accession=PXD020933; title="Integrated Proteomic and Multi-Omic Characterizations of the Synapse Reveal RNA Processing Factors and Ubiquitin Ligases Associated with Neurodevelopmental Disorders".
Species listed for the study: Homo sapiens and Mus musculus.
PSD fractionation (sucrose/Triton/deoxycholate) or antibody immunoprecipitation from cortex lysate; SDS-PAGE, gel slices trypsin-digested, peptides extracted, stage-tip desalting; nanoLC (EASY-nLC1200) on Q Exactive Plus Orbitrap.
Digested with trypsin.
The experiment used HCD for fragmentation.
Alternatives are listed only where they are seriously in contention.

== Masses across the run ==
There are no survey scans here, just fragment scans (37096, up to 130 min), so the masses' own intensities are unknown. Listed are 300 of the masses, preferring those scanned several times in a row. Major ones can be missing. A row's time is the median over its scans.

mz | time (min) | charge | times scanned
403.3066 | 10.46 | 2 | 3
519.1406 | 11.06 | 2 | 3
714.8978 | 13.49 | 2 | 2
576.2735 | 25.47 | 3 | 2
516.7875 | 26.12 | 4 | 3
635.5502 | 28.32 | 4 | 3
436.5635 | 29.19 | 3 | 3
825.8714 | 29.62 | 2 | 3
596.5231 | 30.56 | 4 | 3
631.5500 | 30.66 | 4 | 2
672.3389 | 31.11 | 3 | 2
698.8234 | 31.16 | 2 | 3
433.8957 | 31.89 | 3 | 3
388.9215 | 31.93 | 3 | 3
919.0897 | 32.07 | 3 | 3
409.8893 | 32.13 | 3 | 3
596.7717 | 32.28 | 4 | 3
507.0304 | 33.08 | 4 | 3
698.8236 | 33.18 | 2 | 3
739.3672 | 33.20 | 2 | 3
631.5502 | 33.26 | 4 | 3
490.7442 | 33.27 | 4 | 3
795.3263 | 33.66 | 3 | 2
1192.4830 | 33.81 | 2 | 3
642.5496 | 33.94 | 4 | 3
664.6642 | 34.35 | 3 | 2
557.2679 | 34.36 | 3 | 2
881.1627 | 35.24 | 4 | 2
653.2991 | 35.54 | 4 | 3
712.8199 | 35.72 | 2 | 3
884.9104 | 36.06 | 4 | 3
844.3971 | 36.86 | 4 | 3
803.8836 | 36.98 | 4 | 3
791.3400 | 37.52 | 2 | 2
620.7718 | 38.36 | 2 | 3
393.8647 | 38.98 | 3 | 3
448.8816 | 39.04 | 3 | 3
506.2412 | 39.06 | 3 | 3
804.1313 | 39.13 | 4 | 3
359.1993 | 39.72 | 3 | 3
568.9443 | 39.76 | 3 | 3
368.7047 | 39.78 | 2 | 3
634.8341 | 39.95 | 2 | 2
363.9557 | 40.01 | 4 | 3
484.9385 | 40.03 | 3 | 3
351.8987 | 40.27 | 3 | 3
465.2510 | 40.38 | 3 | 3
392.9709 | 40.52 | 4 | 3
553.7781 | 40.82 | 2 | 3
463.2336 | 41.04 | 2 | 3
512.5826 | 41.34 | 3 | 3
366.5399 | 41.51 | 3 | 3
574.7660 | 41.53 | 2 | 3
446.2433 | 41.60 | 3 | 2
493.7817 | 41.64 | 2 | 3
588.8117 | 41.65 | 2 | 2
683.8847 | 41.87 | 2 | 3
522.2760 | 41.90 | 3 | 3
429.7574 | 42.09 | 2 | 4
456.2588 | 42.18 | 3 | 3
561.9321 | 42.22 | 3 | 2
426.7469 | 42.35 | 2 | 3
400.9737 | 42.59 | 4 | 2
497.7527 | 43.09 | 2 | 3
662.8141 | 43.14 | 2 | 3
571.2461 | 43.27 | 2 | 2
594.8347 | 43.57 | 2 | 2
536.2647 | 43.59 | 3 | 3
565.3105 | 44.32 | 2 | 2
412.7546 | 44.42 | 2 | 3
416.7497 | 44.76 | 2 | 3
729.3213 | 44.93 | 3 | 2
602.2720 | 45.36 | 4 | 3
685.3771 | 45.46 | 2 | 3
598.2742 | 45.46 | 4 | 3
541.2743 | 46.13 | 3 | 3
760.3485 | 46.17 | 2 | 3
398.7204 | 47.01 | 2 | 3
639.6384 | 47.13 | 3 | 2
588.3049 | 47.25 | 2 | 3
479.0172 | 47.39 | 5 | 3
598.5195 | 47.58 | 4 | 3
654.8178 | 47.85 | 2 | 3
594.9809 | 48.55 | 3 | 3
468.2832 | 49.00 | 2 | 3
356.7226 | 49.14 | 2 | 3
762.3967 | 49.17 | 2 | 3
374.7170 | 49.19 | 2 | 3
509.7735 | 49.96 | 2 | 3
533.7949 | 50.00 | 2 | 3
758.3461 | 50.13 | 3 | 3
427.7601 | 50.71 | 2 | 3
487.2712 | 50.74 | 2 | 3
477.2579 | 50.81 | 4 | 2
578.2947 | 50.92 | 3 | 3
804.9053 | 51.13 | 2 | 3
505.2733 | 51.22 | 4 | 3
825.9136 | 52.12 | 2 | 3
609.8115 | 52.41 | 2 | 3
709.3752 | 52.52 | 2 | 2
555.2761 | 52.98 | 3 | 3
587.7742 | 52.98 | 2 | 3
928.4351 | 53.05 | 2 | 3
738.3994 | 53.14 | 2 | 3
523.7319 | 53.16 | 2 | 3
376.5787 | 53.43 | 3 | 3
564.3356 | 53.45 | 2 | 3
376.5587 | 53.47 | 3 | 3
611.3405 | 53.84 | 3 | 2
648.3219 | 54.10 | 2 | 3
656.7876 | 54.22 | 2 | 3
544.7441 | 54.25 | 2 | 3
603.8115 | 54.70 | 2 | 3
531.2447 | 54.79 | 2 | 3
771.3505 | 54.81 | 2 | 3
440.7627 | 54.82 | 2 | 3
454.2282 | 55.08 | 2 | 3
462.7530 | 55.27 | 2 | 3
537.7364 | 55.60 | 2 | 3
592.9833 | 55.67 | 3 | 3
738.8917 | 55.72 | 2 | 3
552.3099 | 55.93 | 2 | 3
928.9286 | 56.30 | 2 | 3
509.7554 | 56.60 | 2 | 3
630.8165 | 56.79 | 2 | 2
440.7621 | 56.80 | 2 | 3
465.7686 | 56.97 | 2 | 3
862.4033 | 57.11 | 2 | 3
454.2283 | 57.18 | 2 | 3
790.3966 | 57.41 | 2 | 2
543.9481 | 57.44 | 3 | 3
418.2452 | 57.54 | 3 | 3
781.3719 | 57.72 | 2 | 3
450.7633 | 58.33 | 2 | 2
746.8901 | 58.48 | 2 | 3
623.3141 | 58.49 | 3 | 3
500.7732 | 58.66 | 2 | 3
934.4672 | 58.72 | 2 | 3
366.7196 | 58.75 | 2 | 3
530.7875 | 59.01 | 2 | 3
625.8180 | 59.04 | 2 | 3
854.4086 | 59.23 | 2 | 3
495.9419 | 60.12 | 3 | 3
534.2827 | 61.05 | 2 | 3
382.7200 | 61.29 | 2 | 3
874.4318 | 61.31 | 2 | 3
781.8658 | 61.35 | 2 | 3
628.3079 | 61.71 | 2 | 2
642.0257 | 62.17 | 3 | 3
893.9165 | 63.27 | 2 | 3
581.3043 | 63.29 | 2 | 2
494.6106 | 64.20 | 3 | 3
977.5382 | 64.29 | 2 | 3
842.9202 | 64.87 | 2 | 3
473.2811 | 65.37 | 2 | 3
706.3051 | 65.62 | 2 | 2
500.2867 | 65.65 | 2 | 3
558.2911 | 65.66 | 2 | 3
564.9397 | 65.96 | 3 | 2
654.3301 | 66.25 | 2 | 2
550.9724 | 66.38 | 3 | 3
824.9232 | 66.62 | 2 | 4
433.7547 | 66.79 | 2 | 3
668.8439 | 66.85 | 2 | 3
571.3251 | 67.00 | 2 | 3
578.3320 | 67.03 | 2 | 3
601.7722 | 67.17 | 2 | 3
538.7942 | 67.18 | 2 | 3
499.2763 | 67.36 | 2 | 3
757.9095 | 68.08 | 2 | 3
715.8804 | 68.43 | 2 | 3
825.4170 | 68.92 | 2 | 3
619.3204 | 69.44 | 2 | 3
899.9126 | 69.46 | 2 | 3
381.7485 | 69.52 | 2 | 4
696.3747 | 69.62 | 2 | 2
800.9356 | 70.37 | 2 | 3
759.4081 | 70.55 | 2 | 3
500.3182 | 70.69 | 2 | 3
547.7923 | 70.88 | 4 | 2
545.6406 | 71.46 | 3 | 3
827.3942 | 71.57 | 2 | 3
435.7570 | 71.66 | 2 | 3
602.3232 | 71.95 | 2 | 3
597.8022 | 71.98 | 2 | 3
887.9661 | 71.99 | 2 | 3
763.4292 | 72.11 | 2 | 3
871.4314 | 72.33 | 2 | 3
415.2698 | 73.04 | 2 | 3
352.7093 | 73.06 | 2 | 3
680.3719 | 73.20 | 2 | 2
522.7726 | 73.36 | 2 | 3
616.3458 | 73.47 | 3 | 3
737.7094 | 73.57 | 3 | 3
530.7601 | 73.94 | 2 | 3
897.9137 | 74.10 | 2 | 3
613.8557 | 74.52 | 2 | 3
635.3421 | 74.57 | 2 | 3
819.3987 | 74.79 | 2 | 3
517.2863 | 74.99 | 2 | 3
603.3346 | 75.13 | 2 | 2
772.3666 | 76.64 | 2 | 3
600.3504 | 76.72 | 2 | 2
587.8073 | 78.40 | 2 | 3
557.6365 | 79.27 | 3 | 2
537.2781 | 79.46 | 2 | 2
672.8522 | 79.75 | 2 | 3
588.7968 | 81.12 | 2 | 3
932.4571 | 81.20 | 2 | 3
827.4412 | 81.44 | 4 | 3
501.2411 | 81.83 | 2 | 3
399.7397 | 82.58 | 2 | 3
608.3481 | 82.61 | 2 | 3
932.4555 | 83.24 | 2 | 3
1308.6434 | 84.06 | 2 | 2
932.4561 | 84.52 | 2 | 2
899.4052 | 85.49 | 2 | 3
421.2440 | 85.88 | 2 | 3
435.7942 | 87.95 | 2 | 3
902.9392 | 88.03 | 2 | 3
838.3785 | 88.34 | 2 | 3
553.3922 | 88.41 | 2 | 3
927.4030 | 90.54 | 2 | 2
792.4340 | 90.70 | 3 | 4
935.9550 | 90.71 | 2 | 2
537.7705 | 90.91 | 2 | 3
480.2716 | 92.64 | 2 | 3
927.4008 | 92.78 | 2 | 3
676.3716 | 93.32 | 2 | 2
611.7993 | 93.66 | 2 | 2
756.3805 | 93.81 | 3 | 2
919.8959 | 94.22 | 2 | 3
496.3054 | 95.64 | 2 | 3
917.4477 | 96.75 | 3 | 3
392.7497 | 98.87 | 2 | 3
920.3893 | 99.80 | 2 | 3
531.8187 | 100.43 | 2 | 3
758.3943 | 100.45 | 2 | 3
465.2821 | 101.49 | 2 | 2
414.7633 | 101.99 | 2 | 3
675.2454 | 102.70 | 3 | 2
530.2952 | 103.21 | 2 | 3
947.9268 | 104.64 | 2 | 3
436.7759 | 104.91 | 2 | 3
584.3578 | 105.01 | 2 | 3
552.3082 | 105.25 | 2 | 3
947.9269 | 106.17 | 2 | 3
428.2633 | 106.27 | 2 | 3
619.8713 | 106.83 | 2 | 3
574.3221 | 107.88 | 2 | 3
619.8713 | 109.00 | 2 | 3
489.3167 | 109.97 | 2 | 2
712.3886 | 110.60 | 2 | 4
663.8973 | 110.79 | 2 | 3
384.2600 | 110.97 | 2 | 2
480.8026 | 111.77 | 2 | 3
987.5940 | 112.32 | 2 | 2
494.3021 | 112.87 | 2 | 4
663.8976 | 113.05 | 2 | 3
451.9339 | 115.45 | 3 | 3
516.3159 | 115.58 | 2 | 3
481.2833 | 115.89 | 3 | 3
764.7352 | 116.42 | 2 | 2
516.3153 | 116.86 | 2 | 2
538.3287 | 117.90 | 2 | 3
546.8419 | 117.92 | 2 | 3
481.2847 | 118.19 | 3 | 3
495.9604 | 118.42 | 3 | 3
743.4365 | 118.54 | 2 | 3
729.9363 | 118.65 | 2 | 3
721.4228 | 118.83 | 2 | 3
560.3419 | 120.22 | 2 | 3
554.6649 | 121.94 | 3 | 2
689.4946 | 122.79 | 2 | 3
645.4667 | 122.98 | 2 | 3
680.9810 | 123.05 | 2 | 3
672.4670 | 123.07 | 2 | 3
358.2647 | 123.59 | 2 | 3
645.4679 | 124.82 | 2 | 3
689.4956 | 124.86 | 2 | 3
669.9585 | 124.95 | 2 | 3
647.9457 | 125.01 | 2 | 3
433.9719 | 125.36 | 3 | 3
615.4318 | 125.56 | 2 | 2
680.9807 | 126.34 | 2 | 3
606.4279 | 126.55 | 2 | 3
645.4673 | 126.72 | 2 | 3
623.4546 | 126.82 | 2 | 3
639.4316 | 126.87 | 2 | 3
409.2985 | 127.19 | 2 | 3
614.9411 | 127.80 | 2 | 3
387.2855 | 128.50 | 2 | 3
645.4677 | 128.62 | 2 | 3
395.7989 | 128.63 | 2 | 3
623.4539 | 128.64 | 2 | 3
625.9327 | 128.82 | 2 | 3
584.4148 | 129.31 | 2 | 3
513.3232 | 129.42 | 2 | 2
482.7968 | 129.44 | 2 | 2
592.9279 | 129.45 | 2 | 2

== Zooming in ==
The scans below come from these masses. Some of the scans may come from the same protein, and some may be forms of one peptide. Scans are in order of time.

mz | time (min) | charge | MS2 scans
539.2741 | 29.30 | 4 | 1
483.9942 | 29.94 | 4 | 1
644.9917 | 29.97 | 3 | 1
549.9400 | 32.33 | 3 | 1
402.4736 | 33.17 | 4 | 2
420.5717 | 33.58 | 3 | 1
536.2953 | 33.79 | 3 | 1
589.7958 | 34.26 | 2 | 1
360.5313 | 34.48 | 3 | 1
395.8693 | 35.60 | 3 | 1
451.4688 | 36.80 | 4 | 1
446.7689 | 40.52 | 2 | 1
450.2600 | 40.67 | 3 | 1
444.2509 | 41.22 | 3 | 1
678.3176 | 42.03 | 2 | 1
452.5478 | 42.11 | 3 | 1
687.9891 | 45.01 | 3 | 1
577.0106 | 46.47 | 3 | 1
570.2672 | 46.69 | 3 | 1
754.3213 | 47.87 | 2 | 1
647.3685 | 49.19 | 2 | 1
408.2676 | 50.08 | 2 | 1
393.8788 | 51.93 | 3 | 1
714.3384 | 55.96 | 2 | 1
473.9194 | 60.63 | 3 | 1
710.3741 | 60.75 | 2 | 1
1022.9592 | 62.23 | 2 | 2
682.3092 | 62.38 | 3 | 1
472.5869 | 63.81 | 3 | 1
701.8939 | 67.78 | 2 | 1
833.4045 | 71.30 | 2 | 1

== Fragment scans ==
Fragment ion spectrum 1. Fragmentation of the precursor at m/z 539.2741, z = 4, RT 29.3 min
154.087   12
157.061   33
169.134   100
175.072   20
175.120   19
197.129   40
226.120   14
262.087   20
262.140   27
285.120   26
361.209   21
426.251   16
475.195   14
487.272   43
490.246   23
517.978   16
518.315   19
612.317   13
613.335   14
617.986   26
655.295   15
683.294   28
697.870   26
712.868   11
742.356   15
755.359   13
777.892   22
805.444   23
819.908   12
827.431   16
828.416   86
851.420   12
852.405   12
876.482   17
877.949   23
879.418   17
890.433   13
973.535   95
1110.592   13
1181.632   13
What it could be:
1. SSQPVTC[+57.0215]NVAHPATNTKVDK (prob. 0.99)
Interpreted peaks: 157.061 -> b2-18; 169.134 -> internal PV-28; 175.072 -> b2; 197.129 -> internal PV; 226.120 -> internal QP; 262.087 -> internal TC[+57.0215]; 262.140 -> y2; 285.120 -> b3-18; 361.209 -> y3; 487.272 -> y9^2+; 613.335 -> internal PATNTK; 617.986 -> y17^3+; 697.870 -> y13^2+; 777.892 -> y14^2+; 805.444 -> y7; 819.908 -> y15-17^2+; 828.416 -> y15^2+; 876.482 -> y8; 877.949 -> y16^2+; 973.535 -> y9; 1110.592 -> y10; 1181.632 -> y11

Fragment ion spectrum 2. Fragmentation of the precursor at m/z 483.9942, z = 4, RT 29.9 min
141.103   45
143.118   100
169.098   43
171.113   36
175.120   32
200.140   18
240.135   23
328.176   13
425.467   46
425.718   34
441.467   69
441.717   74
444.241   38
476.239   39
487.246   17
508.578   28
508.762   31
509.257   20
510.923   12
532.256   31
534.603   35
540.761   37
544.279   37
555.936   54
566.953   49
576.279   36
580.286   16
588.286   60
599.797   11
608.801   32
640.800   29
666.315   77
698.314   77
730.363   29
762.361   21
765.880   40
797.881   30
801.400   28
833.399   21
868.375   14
What it could be:
1. AVPAAKDEAESM[+15.9949]SGLRER (prob. 0.99)
Interpreted peaks: 141.103 -> internal PA-28; 143.118 -> a2; 169.098 -> internal PA; 171.113 -> b2; 175.120 -> y1; 200.140 -> internal AK; 240.135 -> internal PAA; 441.467 -> y16^4+; 441.717 -> y16^4+ isotope; 444.241 -> y8-64^2+; 476.239 -> y8^2+; 508.578 -> y13^3+; 508.762 -> y9-64^2+; 532.256 -> y14^3+; 540.761 -> y9^2+; 544.279 -> y10-64^2+; 555.936 -> y15^3+; 576.279 -> y10^2+; 588.286 -> y16^3+; 608.801 -> y11-64^2+; 640.800 -> y11^2+; 666.315 -> y12-64^2+; 698.314 -> y12^2+; 730.363 -> y13-64^2+; 762.361 -> y13^2+; 765.880 -> y14-64^2+; 797.881 -> y14^2+; 801.400 -> y15-64^2+; 833.399 -> y15^2+

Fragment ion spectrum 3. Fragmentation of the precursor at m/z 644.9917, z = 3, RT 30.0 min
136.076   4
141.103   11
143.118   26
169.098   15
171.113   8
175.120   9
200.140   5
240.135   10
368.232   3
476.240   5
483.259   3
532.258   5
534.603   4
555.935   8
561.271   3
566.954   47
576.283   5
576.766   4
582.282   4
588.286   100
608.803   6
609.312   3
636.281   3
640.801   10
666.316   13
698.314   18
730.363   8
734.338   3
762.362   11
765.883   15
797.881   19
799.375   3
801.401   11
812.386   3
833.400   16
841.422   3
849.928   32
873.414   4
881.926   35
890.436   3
Same neutral mass as scan 2, in a different charge state and at about the same time. Shared peaks include scan 2's y10^2+, y11^2+, y12^2+, y13^2+, y14^2+, y15^2+, y15^3+ and y16^3+.
What it could be:
1. AVPAAKDEAESM[+15.9949]SGLRER (prob. 0.99)
Interpreted peaks: 143.118 -> a2; 171.113 -> b2; 175.120 -> y1; 240.135 -> internal PAA; 368.232 -> internal PAAK; 476.240 -> y8^2+; 483.259 -> internal PAAKD; 555.935 -> y15^3+; 576.283 -> y10^2+; 588.286 -> y16^3+; 608.803 -> y11-64^2+; 640.801 -> y11^2+; 666.316 -> y12-64^2+; 698.314 -> y12^2+; 730.363 -> y13-64^2+; 762.362 -> y13^2+; 765.883 -> y14-64^2+; 797.881 -> y14^2+; 801.401 -> y15-64^2+; 833.400 -> y15^2+; 849.928 -> y16-64^2+; 873.414 -> y16-17^2+; 881.926 -> y16^2+

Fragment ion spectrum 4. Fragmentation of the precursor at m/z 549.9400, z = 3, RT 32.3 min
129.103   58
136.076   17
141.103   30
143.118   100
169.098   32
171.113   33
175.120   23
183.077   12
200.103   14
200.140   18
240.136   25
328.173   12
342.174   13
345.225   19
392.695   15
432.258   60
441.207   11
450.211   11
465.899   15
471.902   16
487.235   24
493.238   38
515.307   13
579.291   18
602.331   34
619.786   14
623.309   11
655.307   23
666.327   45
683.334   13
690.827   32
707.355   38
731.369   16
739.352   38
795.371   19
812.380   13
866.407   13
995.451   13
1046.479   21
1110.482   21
Against scan 2, this peptide measures about 285.15 Da lighter. The peaks in common include scan 2's b2 and y1. Moved by the same mass, divided by the ion's charge: that scan's y13^2+ to 619.786 (y11^2+ here), y14^2+ to 655.307 (y12^2+ here), y15^2+ to 690.827 (y13^2+ here), y16^3+ to 493.238 (y14^3+ here).
What it could be:
1. AVPAAKDEAESM[+15.9949]SGLR (prob. 0.99)
Interpreted peaks: 141.103 -> internal PA-28; 143.118 -> a2; 169.098 -> internal PA; 171.113 -> b2; 175.120 -> y1; 200.140 -> internal AK; 240.136 -> internal PAA; 345.225 -> y3; 432.258 -> y4; 493.238 -> y14^3+; 579.291 -> y5; 602.331 -> y6-64; 619.786 -> y11^2+; 623.309 -> y12-64^2+; 655.307 -> y12^2+; 666.327 -> y6; 690.827 -> y13^2+; 707.355 -> y14-64^2+; 731.369 -> y7-64; 739.352 -> y14^2+; 795.371 -> y7; 866.407 -> y8; 995.451 -> y9; 1046.479 -> y10-64; 1110.482 -> y10

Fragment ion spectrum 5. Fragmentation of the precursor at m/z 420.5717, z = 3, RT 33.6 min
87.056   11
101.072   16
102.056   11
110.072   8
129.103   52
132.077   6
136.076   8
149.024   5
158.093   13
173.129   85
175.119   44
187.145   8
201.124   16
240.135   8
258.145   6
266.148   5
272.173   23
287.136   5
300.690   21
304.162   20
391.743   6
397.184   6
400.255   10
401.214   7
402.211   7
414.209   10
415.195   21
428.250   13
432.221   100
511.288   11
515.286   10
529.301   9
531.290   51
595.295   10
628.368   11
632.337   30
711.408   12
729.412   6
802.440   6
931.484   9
What it could be:
1. SLKEGLTVQER (prob. 0.99)
Interpreted peaks: 101.072 -> immonium Q; 102.056 -> immonium E; 158.093 -> y1-17; 173.129 -> a2; 175.119 -> y1; 201.124 -> b2; 258.145 -> b5^2+; 266.148 -> y4^2+; 287.136 -> y2-17; 304.162 -> y2; 414.209 -> y3-18; 415.195 -> y3-17; 428.250 -> internal LKEG; 432.221 -> y3; 515.286 -> b5; 531.290 -> y4; 628.368 -> b6; 632.337 -> y5; 711.408 -> b7-18; 729.412 -> b7; 802.440 -> y7; 931.484 -> y8

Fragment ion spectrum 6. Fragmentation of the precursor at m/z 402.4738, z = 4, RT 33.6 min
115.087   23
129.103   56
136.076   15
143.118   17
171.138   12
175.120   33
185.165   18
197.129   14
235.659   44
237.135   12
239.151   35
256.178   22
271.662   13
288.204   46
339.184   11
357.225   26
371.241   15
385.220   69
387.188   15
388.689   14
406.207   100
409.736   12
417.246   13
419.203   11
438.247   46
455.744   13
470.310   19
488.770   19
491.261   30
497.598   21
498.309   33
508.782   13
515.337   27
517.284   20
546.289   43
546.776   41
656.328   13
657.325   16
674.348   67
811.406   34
What it could be:
1. VRELQAVHQEELR (prob. 0.99)
Interpreted peaks: 175.120 -> y1; 237.135 -> internal VH; 239.151 -> b2-17; 256.178 -> b2; 288.204 -> y2; 357.225 -> a3; 385.220 -> b3; 406.207 -> y6^2+; 417.246 -> y3; 455.744 -> y7^2+; 470.310 -> a4; 491.261 -> y8^2+; 498.309 -> b4; 546.289 -> y4; 546.776 -> y9-17^2+; 657.325 -> y5-17; 674.348 -> y5; 811.406 -> y6

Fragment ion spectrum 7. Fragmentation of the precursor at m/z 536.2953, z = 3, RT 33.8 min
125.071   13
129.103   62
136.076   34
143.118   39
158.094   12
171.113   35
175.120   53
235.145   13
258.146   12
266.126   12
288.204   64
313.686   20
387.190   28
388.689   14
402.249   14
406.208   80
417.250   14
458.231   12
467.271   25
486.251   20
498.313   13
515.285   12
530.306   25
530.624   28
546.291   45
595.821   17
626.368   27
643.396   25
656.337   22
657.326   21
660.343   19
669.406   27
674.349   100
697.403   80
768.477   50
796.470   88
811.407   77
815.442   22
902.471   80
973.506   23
Same neutral mass as scan 6, at another charge and at about the same time. Shared peaks include that scan's y1, y2, y3, y4, y5, y6 and y6^2+.
What it could be:
1. VRELQAVHQEELR (prob. 0.99)
Interpreted peaks: 143.118 -> internal AV-28; 158.094 -> y1-17; 171.113 -> internal AV; 175.120 -> y1; 266.126 -> internal HQ; 288.204 -> y2; 313.686 -> b5^2+; 406.208 -> y6^2+; 417.250 -> y3; 467.271 -> b8^2+; 530.624 -> precursor-17^3+; 546.291 -> y4; 595.821 -> b10^2+; 626.368 -> b5; 656.337 -> y5-18; 657.326 -> y5-17; 660.343 -> b11^2+; 669.406 -> a6; 674.349 -> y5; 697.403 -> b6; 768.477 -> a7; 796.470 -> b7; 811.407 -> y6

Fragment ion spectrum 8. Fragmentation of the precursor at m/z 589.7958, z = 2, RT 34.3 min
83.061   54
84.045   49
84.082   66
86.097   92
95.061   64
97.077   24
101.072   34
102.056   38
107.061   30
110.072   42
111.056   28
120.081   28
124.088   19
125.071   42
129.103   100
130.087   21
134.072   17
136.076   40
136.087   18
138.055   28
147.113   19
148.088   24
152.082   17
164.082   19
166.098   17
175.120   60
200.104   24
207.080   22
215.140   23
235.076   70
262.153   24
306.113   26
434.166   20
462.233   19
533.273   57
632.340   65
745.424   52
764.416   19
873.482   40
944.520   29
What it could be:
1. M[+15.9949]SAQLVAAESR (prob. 0.99)
Interpreted peaks: 84.045 -> immonium E-18; 86.097 -> immonium L/I; 101.072 -> immonium Q; 102.056 -> immonium E; 175.120 -> y1; 207.080 -> a2; 235.076 -> b2; 262.153 -> y2; 306.113 -> b3; 462.233 -> y4; 533.273 -> y5; 632.340 -> y6; 745.424 -> y7; 873.482 -> y8; 944.520 -> y9

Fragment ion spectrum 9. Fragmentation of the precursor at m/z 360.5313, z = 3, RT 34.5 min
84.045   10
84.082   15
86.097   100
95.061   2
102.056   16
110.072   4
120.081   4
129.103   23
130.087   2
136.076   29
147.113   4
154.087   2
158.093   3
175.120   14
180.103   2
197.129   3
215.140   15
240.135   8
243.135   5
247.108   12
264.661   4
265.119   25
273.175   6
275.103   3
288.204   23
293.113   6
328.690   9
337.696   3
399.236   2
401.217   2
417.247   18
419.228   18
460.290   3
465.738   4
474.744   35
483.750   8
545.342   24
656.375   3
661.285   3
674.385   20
What it could be:
1. LEYEKELR (prob. 0.99)
Interpreted peaks: 84.045 -> immonium E-18; 84.082 -> immonium K-17; 86.097 -> immonium L/I; 102.056 -> immonium E; 136.076 -> immonium Y; 158.093 -> y1-17; 175.120 -> y1; 215.140 -> a2; 243.135 -> b2; 264.661 -> y4-17^2+; 265.119 -> internal EY-28; 273.175 -> y4^2+; 275.103 -> internal EY-18; 288.204 -> y2; 293.113 -> internal EY; 328.690 -> y5-18^2+; 337.696 -> y5^2+; 399.236 -> y3-18; 417.247 -> y3; 419.228 -> y6^2+; 474.744 -> y7-18^2+; 483.750 -> y7^2+; 545.342 -> y4; 656.375 -> y5-18; 674.385 -> y5

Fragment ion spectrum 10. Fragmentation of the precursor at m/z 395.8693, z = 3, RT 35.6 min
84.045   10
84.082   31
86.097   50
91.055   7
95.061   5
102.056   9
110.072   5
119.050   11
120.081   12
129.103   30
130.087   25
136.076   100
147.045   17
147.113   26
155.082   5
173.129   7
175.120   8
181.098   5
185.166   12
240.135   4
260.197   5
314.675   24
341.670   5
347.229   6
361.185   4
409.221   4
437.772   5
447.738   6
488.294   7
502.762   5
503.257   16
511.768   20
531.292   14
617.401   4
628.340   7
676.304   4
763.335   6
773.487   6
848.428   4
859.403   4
What it could be:
1. YQRDFESLK (prob. 0.99)
Interpreted peaks: 84.045 -> immonium E-18; 84.082 -> immonium K-17; 86.097 -> immonium L/I; 102.056 -> immonium E; 120.081 -> immonium F; 129.103 -> y1-18; 130.087 -> y1-17; 136.076 -> immonium Y; 147.113 -> y1; 260.197 -> y2; 347.229 -> y3; 447.738 -> y7^2+; 502.762 -> y8-18^2+; 503.257 -> y8-17^2+; 511.768 -> y8^2+

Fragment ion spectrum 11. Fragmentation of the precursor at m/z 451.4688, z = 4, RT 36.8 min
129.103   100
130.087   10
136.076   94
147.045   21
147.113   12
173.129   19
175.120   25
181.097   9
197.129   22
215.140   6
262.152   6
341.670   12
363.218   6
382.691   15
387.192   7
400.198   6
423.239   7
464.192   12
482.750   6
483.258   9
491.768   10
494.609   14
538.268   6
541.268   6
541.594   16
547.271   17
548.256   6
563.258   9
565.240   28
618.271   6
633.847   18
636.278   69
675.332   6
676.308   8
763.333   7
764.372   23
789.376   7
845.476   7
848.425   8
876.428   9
What it could be:
1. YQRDFESLKATC[+57.0215]ER (prob. 0.99)
Interpreted peaks: 136.076 -> immonium Y; 175.120 -> y1; 382.691 -> y6^2+; 400.198 -> internal QRD; 464.192 -> y3; 482.750 -> y8^2+; 538.268 -> y9-18^2+; 547.271 -> y9^2+; 563.258 -> b4; 565.240 -> y4; 618.271 -> y5-18; 636.278 -> y5; 764.372 -> y6

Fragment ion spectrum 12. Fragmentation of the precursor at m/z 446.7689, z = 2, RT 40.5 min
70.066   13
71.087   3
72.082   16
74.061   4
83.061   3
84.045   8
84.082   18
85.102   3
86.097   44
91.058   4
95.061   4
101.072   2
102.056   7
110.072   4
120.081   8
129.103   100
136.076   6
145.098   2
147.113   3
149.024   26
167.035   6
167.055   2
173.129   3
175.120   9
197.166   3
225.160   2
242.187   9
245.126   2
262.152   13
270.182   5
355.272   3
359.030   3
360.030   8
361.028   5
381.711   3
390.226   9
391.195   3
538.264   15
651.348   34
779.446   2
What it could be:
1. LKLFESR (prob. 0.99)
Interpreted peaks: 84.045 -> immonium E-18; 84.082 -> immonium K-17; 86.097 -> immonium L/I; 102.056 -> immonium E; 120.081 -> immonium F; 175.120 -> y1; 225.160 -> b2-17; 242.187 -> b2; 245.126 -> y2-17; 262.152 -> y2; 355.272 -> b3; 381.711 -> y6-17^2+; 390.226 -> y6^2+; 391.195 -> y3; 538.264 -> y4; 651.348 -> y5; 779.446 -> y6

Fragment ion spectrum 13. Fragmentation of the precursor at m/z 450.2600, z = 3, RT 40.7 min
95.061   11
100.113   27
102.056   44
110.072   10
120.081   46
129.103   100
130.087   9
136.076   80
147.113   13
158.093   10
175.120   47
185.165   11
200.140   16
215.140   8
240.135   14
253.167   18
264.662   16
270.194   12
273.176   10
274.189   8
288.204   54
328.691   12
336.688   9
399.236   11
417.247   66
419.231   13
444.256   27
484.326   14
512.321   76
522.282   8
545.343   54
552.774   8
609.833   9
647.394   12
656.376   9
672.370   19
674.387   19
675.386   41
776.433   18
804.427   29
Relative to scan 9, the neutral mass is about 269.19 Da heavier. Shared peaks include that scan's y1, y2, y3, y4, y4^2+, y5 and y6^2+. Moved by the same mass: scan 9's b2 to 512.321 (b4 here).
What it could be:
1. IRLEYEKELR (prob. 0.99)
Interpreted peaks: 102.056 -> immonium E; 136.076 -> immonium Y; 158.093 -> y1-17; 175.120 -> y1; 253.167 -> b2-17; 264.662 -> y4-17^2+; 270.194 -> b2; 273.176 -> y4^2+; 288.204 -> y2; 328.691 -> y5-18^2+; 399.236 -> y3-18; 417.247 -> y3; 419.231 -> y6^2+; 444.256 -> precursor-18^3+; 484.326 -> a4; 512.321 -> b4; 522.282 -> b8-18^2+; 545.343 -> y4; 609.833 -> y9-17^2+; 647.394 -> a5; 656.376 -> y5-18; 674.387 -> y5; 675.386 -> b5; 776.433 -> a6; 804.427 -> b6

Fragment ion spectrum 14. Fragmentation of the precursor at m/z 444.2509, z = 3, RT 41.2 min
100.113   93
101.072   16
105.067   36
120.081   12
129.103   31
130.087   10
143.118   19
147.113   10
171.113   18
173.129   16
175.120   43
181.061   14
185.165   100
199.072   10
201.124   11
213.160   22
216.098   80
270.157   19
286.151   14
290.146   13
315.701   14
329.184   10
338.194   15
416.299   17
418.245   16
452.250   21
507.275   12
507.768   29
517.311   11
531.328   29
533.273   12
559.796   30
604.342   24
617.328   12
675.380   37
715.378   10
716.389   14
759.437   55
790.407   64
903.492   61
What it could be:
1. VLSQLDASVKDR (prob. 0.99)
Interpreted peaks: 101.072 -> immonium Q; 173.129 -> internal LS-28; 175.120 -> y1; 185.165 -> a2; 201.124 -> internal LS; 213.160 -> b2; 216.098 -> internal SQ; 290.146 -> y2; 329.184 -> internal LSQ; 338.194 -> y6^2+; 418.245 -> y3; 452.250 -> y8^2+; 507.275 -> y9-18^2+; 507.768 -> y9-17^2+; 517.311 -> y4; 559.796 -> y10^2+; 604.342 -> y5; 675.380 -> y6; 790.407 -> y7; 903.492 -> y8

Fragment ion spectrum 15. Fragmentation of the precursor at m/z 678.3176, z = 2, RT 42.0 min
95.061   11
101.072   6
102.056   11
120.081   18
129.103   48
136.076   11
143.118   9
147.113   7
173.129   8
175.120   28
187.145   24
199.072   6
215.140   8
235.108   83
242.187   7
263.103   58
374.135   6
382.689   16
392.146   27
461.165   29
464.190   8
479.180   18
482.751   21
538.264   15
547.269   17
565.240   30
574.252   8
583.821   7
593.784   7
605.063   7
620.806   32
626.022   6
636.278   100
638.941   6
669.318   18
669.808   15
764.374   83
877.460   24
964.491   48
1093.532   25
Relative to scan 11, the neutral mass is about 447.23 Da lighter. Recurring here: that scan's y1, y3, y4, y5, y6, y6^2+, y8^2+ and y9^2+.
What it could be:
1. DFESLKATC[+57.0215]ER (prob. 0.99)
Interpreted peaks: 102.056 -> immonium E; 120.081 -> immonium F; 175.120 -> y1; 235.108 -> a2; 242.187 -> internal LK; 263.103 -> b2; 374.135 -> b3-18; 382.689 -> y6^2+; 392.146 -> b3; 461.165 -> b4-18; 464.190 -> y3; 479.180 -> b4; 482.751 -> y8^2+; 538.264 -> y9-18^2+; 547.269 -> y9^2+; 565.240 -> y4; 574.252 -> b5-18; 620.806 -> y10^2+; 636.278 -> y5; 669.318 -> precursor-18^2+; 669.808 -> precursor-17^2+; 764.374 -> y6; 877.460 -> y7; 964.491 -> y8; 1093.532 -> y9

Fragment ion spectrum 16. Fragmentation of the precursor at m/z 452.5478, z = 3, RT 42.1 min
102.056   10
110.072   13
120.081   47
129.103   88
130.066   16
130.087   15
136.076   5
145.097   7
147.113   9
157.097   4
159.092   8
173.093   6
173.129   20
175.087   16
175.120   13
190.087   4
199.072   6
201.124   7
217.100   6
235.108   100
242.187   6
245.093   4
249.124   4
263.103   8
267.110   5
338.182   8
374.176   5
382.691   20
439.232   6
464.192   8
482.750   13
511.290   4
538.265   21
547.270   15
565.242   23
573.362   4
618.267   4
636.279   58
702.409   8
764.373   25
The same neutral mass as scan 15, at another charge and at about the same time. The peaks in common include that scan's y1, y3, y4, y5, y6, y6^2+, y8^2+ and y9^2+.
What it could be:
1. DFESLKATC[+57.0215]ER (prob. 0.99)
Interpreted peaks: 102.056 -> immonium E; 120.081 -> immonium F; 145.097 -> internal AT-28; 173.093 -> internal AT; 173.129 -> internal SL-28; 175.120 -> y1; 201.124 -> internal SL; 235.108 -> a2; 242.187 -> internal LK; 245.093 -> b2-18; 263.103 -> b2; 374.176 -> y6-17^2+; 382.691 -> y6^2+; 439.232 -> y7^2+; 464.192 -> y3; 482.750 -> y8^2+; 538.265 -> y9-18^2+; 547.270 -> y9^2+; 565.242 -> y4; 618.267 -> y5-18; 636.279 -> y5; 764.373 -> y6

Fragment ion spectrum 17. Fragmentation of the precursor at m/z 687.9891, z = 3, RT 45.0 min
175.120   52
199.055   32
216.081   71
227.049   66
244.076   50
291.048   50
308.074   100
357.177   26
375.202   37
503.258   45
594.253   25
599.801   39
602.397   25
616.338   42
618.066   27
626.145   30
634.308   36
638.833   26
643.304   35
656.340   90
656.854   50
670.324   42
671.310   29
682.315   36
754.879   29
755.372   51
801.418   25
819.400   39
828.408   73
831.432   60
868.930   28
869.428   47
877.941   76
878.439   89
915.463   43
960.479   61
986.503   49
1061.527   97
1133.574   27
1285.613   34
What it could be:
1. C[+57.0215]M[+15.9949]VEQLSHTENTLQAER (prob. 0.90)
Interpreted peaks: 175.120 -> y1; 244.076 -> b2-64; 308.074 -> b2; 357.177 -> internal VEQ; 375.202 -> y3; 503.258 -> y4; 599.801 -> y10^2+; 616.338 -> y5; 634.308 -> y11-18^2+; 643.304 -> y11^2+; 682.315 -> precursor-17^3+; 754.879 -> y13-18^2+; 755.372 -> y13-17^2+; 819.400 -> y14-18^2+; 828.408 -> y14^2+; 831.432 -> y7; 868.930 -> y15-18^2+; 869.428 -> y15-17^2+; 877.941 -> y15^2+; 878.439 -> y15^2+ isotope; 960.479 -> y8; 1061.527 -> y9; 1285.613 -> y11

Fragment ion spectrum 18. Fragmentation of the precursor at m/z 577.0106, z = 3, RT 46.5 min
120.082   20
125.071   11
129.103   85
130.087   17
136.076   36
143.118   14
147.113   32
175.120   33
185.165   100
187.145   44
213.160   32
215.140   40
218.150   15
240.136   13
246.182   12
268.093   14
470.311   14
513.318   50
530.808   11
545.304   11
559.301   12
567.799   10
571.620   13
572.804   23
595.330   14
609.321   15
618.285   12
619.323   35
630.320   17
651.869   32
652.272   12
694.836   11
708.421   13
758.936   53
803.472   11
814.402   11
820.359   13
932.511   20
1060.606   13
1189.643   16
What it could be:
1. VITLIEKENTELKAK (prob. 0.99)
Interpreted peaks: 129.103 -> y1-18; 130.087 -> y1-17; 147.113 -> y1; 185.165 -> a2; 213.160 -> b2; 218.150 -> y2; 530.808 -> y9^2+; 595.330 -> y10^2+; 651.869 -> y11^2+; 708.421 -> y12^2+; 758.936 -> y13^2+; 803.472 -> y7; 932.511 -> y8; 1060.606 -> y9; 1189.643 -> y10

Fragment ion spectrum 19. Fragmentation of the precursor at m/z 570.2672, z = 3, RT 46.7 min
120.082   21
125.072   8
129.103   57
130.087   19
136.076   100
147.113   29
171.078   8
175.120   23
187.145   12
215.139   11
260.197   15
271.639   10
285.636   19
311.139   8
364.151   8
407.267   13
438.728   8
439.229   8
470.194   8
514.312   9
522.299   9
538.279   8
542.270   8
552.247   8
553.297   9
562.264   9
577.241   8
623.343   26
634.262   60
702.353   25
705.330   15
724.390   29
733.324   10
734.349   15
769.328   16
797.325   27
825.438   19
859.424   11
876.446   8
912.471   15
What it could be:
1. TRDM[+15.9949]GGYSTTTDFIK (prob. 0.99)
Interpreted peaks: 120.082 -> immonium F; 129.103 -> y1-18; 130.087 -> y1-17; 136.076 -> immonium Y; 147.113 -> y1; 260.197 -> y2; 364.151 -> internal TDF; 407.267 -> y3; 522.299 -> y4; 577.241 -> b5; 623.343 -> y5; 634.262 -> b6; 724.390 -> y6; 733.324 -> b7-64; 769.328 -> a7; 797.325 -> b7; 825.438 -> y7; 912.471 -> y8

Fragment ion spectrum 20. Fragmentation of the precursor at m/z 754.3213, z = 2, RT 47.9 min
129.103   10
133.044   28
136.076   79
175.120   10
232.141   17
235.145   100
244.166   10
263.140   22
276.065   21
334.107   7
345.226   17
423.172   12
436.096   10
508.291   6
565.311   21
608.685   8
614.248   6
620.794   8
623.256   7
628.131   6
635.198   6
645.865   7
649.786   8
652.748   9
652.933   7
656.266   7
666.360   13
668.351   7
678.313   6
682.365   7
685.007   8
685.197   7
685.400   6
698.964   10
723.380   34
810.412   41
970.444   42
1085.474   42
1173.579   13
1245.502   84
What it could be:
1. YVC[+57.0215]DC[+57.0215]SGTGYLGR (prob. 0.99)
Interpreted peaks: 133.044 -> immonium C(cam); 136.076 -> immonium Y; 175.120 -> y1; 232.141 -> y2; 235.145 -> a2; 263.140 -> b2; 276.065 -> internal C[+57.0215]D; 345.226 -> y3; 423.172 -> b3; 436.096 -> internal C[+57.0215]DC[+57.0215]; 508.291 -> y4; 565.311 -> y5; 614.248 -> y11-18^2+; 623.256 -> y11^2+; 666.360 -> y6; 723.380 -> y7; 810.412 -> y8; 970.444 -> y9; 1085.474 -> y10; 1245.502 -> y11

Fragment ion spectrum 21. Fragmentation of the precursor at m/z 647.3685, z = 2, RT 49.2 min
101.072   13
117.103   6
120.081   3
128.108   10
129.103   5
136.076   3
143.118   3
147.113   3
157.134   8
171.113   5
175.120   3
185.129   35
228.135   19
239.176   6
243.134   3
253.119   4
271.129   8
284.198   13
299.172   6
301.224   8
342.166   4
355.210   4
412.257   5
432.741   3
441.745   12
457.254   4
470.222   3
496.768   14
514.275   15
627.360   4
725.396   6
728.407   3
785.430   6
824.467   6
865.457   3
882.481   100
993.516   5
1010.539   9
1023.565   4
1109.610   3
What it could be:
1. IAVQPGTLGPQGR (prob. 0.99)
Interpreted peaks: 101.072 -> immonium Q; 143.118 -> internal AV-28; 157.134 -> a2; 171.113 -> internal AV; 175.120 -> y1; 185.129 -> b2; 228.135 -> internal VQ; 284.198 -> b3; 299.172 -> internal AVQ; 412.257 -> b4; 432.741 -> y9-18^2+; 441.745 -> y9^2+; 457.254 -> y4; 496.768 -> y10-18^2+; 514.275 -> y5; 627.360 -> y6; 728.407 -> y7; 785.430 -> y8; 865.457 -> y9-17; 882.481 -> y9; 993.516 -> y10-17; 1010.539 -> y10; 1109.610 -> y11

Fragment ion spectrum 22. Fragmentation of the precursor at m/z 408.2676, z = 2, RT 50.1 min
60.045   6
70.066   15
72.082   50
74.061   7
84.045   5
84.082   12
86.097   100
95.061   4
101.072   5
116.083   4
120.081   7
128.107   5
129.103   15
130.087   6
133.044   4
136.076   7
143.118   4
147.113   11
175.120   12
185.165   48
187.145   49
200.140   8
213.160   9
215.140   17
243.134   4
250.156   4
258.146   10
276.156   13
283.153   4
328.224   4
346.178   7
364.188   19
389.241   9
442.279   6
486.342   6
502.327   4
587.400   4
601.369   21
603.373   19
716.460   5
Compared with scan 18, this peptide measures about 913.49 Da lighter. Shared peaks include that scan's b2 and y1. Shifted by that mass: scan 18's y10 to 276.156 (y2 here).
What it could be:
1. VITLIEK (prob. 0.99)
Interpreted peaks: 72.082 -> immonium V; 74.061 -> immonium T; 84.045 -> immonium E-18; 84.082 -> immonium K-17; 86.097 -> immonium L/I; 129.103 -> y1-18; 130.087 -> y1-17; 147.113 -> y1; 185.165 -> a2; 187.145 -> internal IT-28; 213.160 -> b2; 215.140 -> internal IT; 243.134 -> internal IE; 258.146 -> y2-18; 276.156 -> y2; 328.224 -> internal ITL; 389.241 -> y3; 502.327 -> y4; 603.373 -> y5; 716.460 -> y6

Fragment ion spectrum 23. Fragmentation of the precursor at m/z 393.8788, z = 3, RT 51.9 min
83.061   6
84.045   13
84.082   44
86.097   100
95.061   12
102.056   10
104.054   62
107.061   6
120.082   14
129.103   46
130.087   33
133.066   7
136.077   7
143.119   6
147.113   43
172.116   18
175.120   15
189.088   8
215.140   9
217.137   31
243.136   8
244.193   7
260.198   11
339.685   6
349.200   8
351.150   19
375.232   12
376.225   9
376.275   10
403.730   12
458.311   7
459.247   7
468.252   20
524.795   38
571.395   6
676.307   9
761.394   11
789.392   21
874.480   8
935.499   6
What it could be:
1. MLEDRFQLK (prob. 0.99)
Interpreted peaks: 84.045 -> immonium E-18; 84.082 -> immonium K-17; 86.097 -> immonium L/I; 102.056 -> immonium E; 104.054 -> immonium M; 120.082 -> immonium F; 129.103 -> y1-18; 130.087 -> y1-17; 147.113 -> y1; 215.140 -> internal LE-28; 217.137 -> a2; 243.136 -> internal LE; 260.198 -> y2; 403.730 -> y6^2+; 459.247 -> y7-18^2+; 468.252 -> y7^2+; 524.795 -> y8^2+; 935.499 -> y7

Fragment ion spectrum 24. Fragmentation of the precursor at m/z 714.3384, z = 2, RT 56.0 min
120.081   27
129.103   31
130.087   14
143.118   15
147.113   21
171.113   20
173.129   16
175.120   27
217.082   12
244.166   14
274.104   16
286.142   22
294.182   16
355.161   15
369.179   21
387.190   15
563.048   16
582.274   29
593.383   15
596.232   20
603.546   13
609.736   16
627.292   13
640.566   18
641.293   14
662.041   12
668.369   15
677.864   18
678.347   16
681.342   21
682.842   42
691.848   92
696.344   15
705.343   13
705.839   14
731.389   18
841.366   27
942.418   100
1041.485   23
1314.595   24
What it could be:
1. IGDTVTC[+57.0215]VC[+57.0215]QFK (prob. 0.99)
Interpreted peaks: 120.081 -> immonium F; 129.103 -> y1-18; 130.087 -> y1-17; 143.118 -> a2; 147.113 -> y1; 171.113 -> b2; 217.082 -> internal DT; 274.104 -> internal GDT; 286.142 -> b3; 294.182 -> y2; 369.179 -> b4-18; 387.190 -> b4; 582.274 -> y4; 681.342 -> y5; 705.343 -> precursor-18^2+; 705.839 -> precursor-18^2+ isotope; 841.366 -> y6; 942.418 -> y7; 1041.485 -> y8; 1314.595 -> y11

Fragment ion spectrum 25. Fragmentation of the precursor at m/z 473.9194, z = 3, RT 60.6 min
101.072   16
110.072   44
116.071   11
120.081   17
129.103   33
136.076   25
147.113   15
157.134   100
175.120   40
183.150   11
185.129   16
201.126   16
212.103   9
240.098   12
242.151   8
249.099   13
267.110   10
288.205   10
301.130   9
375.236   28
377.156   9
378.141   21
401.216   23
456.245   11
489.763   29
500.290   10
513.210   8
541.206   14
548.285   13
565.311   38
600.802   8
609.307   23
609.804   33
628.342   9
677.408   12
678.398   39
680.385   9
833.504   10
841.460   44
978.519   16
What it could be:
1. ALQEHYIW[+3.9949]SLR (prob. 0.90)
Interpreted peaks: 101.072 -> immonium Q; 110.072 -> immonium H; 136.076 -> immonium Y; 157.134 -> a2; 175.120 -> y1; 185.129 -> b2; 201.126 -> internal SL; 242.151 -> internal LQ; 249.099 -> internal EH-18; 267.110 -> internal EH; 288.205 -> y2; 301.130 -> internal HY; 375.236 -> y3; 489.763 -> y7^2+; 548.285 -> y4-17; 565.311 -> y4; 609.307 -> y9-18^2+; 609.804 -> y9-17^2+; 678.398 -> y5; 841.460 -> y6; 978.519 -> y7

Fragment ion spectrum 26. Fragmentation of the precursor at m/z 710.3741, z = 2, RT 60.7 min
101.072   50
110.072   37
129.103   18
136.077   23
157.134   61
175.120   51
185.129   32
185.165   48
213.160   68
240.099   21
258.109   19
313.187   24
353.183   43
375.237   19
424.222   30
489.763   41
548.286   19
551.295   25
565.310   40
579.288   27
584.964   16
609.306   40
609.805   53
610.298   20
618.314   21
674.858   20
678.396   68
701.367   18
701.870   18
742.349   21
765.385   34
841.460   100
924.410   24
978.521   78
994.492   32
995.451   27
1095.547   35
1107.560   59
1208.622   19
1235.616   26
The same neutral mass as scan 25, at another charge and at about the same time. Shared peaks include scan 25's b2, y1, y3, y4, y5, y6, y7 and y7^2+.
What it could be:
1. ALQEHYIW[+3.9949]SLR (prob. 0.90)
Interpreted peaks: 101.072 -> immonium Q; 110.072 -> immonium H; 136.077 -> immonium Y; 157.134 -> a2; 175.120 -> y1; 185.129 -> b2; 240.099 -> internal QE-18; 258.109 -> internal QE; 313.187 -> b3; 375.237 -> y3; 424.222 -> b4-18; 489.763 -> y7^2+; 548.286 -> y4-17; 551.295 -> a5; 565.310 -> y4; 579.288 -> b5; 609.306 -> y9-18^2+; 609.805 -> y9-17^2+; 618.314 -> y9^2+; 674.858 -> y10^2+; 678.396 -> y5; 701.367 -> precursor-18^2+; 701.870 -> precursor-17^2+; 742.349 -> b6; 841.460 -> y6; 978.521 -> y7; 1107.560 -> y8; 1235.616 -> y9

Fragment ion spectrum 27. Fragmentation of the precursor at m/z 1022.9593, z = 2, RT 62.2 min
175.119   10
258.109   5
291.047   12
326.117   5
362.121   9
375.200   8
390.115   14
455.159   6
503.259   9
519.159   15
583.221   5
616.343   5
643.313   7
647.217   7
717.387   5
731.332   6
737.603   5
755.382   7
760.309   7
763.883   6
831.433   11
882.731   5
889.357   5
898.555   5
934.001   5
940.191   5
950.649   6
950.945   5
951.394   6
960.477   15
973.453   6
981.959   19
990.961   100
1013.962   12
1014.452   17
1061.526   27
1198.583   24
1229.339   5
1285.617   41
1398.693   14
Compared with scan 17, this peptide measures about 17.04 Da lighter. Shared peaks include scan 17's y3, y4, y5, y7, y8, y9, y11 and y11^2+.
What it could be:
1. C[+39.9949]M[+15.9949]VEQLSHTENTLQAER (prob. 0.90)
Interpreted peaks: 175.119 -> y1; 258.109 -> internal EQ; 291.047 -> b2; 326.117 -> b3-64; 362.121 -> a3; 375.200 -> y3; 390.115 -> b3; 455.159 -> b4-64; 503.259 -> y4; 519.159 -> b4; 583.221 -> b5-64; 616.343 -> y5; 643.313 -> y11^2+; 647.217 -> b5; 717.387 -> y6; 760.309 -> b6; 763.883 -> y13^2+; 831.433 -> y7; 960.477 -> y8; 990.961 -> precursor-64^2+; 1013.962 -> precursor-18^2+; 1014.452 -> precursor-17^2+; 1061.526 -> y9; 1198.583 -> y10; 1285.617 -> y11; 1398.693 -> y12

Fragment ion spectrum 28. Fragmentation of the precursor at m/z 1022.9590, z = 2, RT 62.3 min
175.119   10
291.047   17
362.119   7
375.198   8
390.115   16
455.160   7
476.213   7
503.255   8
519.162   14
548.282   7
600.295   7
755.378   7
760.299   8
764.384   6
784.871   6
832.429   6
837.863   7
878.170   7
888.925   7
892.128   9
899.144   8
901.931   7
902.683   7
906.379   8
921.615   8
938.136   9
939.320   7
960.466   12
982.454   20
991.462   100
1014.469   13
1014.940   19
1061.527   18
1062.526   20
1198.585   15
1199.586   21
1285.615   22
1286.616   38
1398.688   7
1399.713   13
Same precursor as scan 27 and at about the same time. The peaks in common include scan 27's y1, y3, y4, y8, y9, y10, y11 and y12.
What it could be:
1. C[+39.9949]M[+15.9949]VEQLSHTENTLQAER (prob. 0.90)
Interpreted peaks: 175.119 -> y1; 291.047 -> b2; 362.119 -> a3; 375.198 -> y3; 390.115 -> b3; 455.160 -> b4-64; 503.255 -> y4; 519.162 -> b4; 755.378 -> y13-17^2+; 760.299 -> b6; 960.466 -> y8; 1061.527 -> y9; 1062.526 -> y9 isotope; 1198.585 -> y10; 1199.586 -> y10 isotope; 1285.615 -> y11; 1398.688 -> y12

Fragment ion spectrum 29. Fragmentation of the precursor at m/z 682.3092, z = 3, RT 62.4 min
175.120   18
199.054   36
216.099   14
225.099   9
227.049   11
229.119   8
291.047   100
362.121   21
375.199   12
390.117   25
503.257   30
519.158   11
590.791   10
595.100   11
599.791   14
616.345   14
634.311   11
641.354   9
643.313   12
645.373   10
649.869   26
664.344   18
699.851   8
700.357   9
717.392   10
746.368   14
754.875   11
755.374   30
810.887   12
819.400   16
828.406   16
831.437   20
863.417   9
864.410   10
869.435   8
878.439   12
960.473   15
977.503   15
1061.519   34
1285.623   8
Same neutral mass as scan 27, at another charge and at about the same time. Recurring here: that scan's y4, y5, y6, y7, y8, y9, y11 and y11^2+.
What it could be:
1. C[+39.9949]M[+15.9949]VEQLSHTENTLQAER (prob. 0.90)
Interpreted peaks: 175.120 -> y1; 216.099 -> internal NT; 225.099 -> internal SH; 227.049 -> b2-64; 229.119 -> internal VE; 291.047 -> b2; 362.121 -> a3; 375.199 -> y3; 390.117 -> b3; 503.257 -> y4; 519.158 -> b4; 590.791 -> y10-18^2+; 599.791 -> y10^2+; 616.345 -> y5; 634.311 -> y11-18^2+; 643.313 -> y11^2+; 699.851 -> y12^2+; 700.357 -> y6-17; 717.392 -> y6; 754.875 -> y13-18^2+; 755.374 -> y13-17^2+; 819.400 -> y14-18^2+; 828.406 -> y14^2+; 831.437 -> y7; 869.435 -> y15-17^2+; 960.473 -> y8; 1061.519 -> y9; 1285.623 -> y11

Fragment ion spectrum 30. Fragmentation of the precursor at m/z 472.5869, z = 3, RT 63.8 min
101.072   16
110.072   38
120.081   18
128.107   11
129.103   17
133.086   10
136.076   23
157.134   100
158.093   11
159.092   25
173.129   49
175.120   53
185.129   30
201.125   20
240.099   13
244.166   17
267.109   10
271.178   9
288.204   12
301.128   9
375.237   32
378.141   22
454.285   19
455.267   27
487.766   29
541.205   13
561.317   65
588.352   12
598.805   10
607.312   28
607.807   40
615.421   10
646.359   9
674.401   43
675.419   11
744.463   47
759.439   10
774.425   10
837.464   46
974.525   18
Compared with scan 26, the neutral mass is about 3.99 Da lighter. Recurring here: that scan's b2, y1 and y3. Shifted by that mass, divided by the ion's charge: that scan's y4 to 561.317, y5 to 674.401, y6 to 837.464, y7 to 974.525, y7^2+ to 487.766.
What it could be:
1. ALQEHYIWSLR (prob. 0.99)
Interpreted peaks: 101.072 -> immonium Q; 110.072 -> immonium H; 136.076 -> immonium Y; 157.134 -> a2; 158.093 -> y1-17; 159.092 -> immonium W; 173.129 -> internal SL-28; 175.120 -> y1; 185.129 -> b2; 201.125 -> internal SL; 267.109 -> internal EH; 271.178 -> y2-17; 288.204 -> y2; 301.128 -> internal HY; 375.237 -> y3; 487.766 -> y7^2+; 561.317 -> y4; 607.312 -> y9-18^2+; 607.807 -> y9-17^2+; 674.401 -> y5; 837.464 -> y6; 974.525 -> y7

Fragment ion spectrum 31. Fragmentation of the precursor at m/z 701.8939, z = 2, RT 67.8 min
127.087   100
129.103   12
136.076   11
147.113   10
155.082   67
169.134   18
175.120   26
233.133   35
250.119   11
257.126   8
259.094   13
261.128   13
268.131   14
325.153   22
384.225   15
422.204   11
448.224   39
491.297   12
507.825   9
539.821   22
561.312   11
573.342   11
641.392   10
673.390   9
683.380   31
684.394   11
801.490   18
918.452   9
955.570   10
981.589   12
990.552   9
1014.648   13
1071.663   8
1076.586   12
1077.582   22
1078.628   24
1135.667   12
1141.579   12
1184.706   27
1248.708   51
What it could be:
1. GPP[+15.9949]GPPPLILP[+15.9949]GMK (prob. 0.65)
2. GPP[+15.9949]GPPPLILPGM[+15.9949]K (prob. 0.20)
The doubt is over which residue is modified.
Interpreted peaks (best match): 127.087 -> a2; 129.103 -> y1-18; 147.113 -> y1; 155.082 -> b2; 250.119 -> b3-18; 261.128 -> y2-17; 268.131 -> b3; 325.153 -> b4; 422.204 -> b5; 448.224 -> y4; 491.297 -> y9^2+; 539.821 -> y10^2+; 561.312 -> y5; 673.390 -> y13^2+; 955.570 -> b10; 981.589 -> y9; 1078.628 -> y10; 1135.667 -> y11; 1248.708 -> y12

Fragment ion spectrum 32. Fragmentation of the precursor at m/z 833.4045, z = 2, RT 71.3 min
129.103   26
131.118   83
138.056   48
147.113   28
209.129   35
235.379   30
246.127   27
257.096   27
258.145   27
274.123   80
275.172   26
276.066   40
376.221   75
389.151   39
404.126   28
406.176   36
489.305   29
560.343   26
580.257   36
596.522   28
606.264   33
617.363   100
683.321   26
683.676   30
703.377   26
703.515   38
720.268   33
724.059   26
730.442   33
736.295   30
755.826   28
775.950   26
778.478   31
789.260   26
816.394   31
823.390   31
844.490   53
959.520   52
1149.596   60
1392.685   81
What it could be: unassigned

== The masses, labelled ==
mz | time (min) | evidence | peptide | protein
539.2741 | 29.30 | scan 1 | SSQPVTC[+57.0215]NVAHPATNTKVDK | -
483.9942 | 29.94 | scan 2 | AVPAAKDEAESM[+15.9949]SGLRER | Mprip
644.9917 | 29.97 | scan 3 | AVPAAKDEAESM[+15.9949]SGLRER | Mprip
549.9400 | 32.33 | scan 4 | AVPAAKDEAESM[+15.9949]SGLR | Mprip
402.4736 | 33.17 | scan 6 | VRELQAVHQEELR | Mprip
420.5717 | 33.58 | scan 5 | SLKEGLTVQER | Mprip
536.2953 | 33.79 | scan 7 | VRELQAVHQEELR | Mprip
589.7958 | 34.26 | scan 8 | M[+15.9949]SAQLVAAESR | Cttnbp2
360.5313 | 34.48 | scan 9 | LEYEKELR | Mprip
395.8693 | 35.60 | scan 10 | YQRDFESLK | Mprip
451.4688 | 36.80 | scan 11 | YQRDFESLKATC[+57.0215]ER | Mprip
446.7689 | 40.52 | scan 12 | LKLFESR | Mprip
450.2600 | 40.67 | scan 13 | IRLEYEKELR | Mprip
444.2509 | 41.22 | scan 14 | VLSQLDASVKDR | Mprip
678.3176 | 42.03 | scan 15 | DFESLKATC[+57.0215]ER | Mprip
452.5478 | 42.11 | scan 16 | DFESLKATC[+57.0215]ER | Mprip
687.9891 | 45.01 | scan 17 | C[+57.0215]M[+15.9949]VEQLSHTENTLQAER | Mprip
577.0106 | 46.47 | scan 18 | VITLIEKENTELKAK | Mprip
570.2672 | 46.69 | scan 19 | TRDM[+15.9949]GGYSTTTDFIK | IDH3B
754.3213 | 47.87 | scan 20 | YVC[+57.0215]DC[+57.0215]SGTGYLGR | Nrxn1
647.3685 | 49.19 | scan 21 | IAVQPGTLGPQGR | Col4a2
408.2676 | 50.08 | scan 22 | VITLIEK | Mprip (or a close relative)
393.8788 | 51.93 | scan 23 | MLEDRFQLK | Mprip
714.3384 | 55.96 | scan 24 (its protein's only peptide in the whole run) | IGDTVTC[+57.0215]VC[+57.0215]QFK | Tmeff2 (rests on one peptide)
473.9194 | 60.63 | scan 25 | ALQEHYIW[+3.9949]SLR | Mprip
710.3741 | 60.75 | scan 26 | ALQEHYIW[+3.9949]SLR | Mprip
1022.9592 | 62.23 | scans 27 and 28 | C[+39.9949]M[+15.9949]VEQLSHTENTLQAER | Mprip
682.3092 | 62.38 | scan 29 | C[+39.9949]M[+15.9949]VEQLSHTENTLQAER | Mprip
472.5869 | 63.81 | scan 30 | ALQEHYIWSLR | Mprip
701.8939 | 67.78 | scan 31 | GPP[+15.9949]GPPPLILP[+15.9949]GMK (site uncertain) | Col4a2
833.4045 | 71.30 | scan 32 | no label | -

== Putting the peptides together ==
- Scans 2, 3, 4, 5, 6, 7, 9, 10, 11, 12, 13, 14, 15, 16, 17, 18, 22, 23, 25, 26, 27, 28, 29 and 30: 16 peptides of Myosin phosphatase Rho-interacting protein (Mprip, Q5SWZ5). These scans cover residues 1697-1706, 1748-1762, 1797-1813, 1816-1827, 1840-1872, 1896-1913, 1944-1957 and 2247-2264 of its 2269 residues. 1 of the peptides could also come from a close relative.
- Scans 21 and 31: 2 peptides of Collagen alpha-2(IV) chain (Col4a2, P08122). These scans cover residues 969-982 and 1392-1404 of its 1707 residues.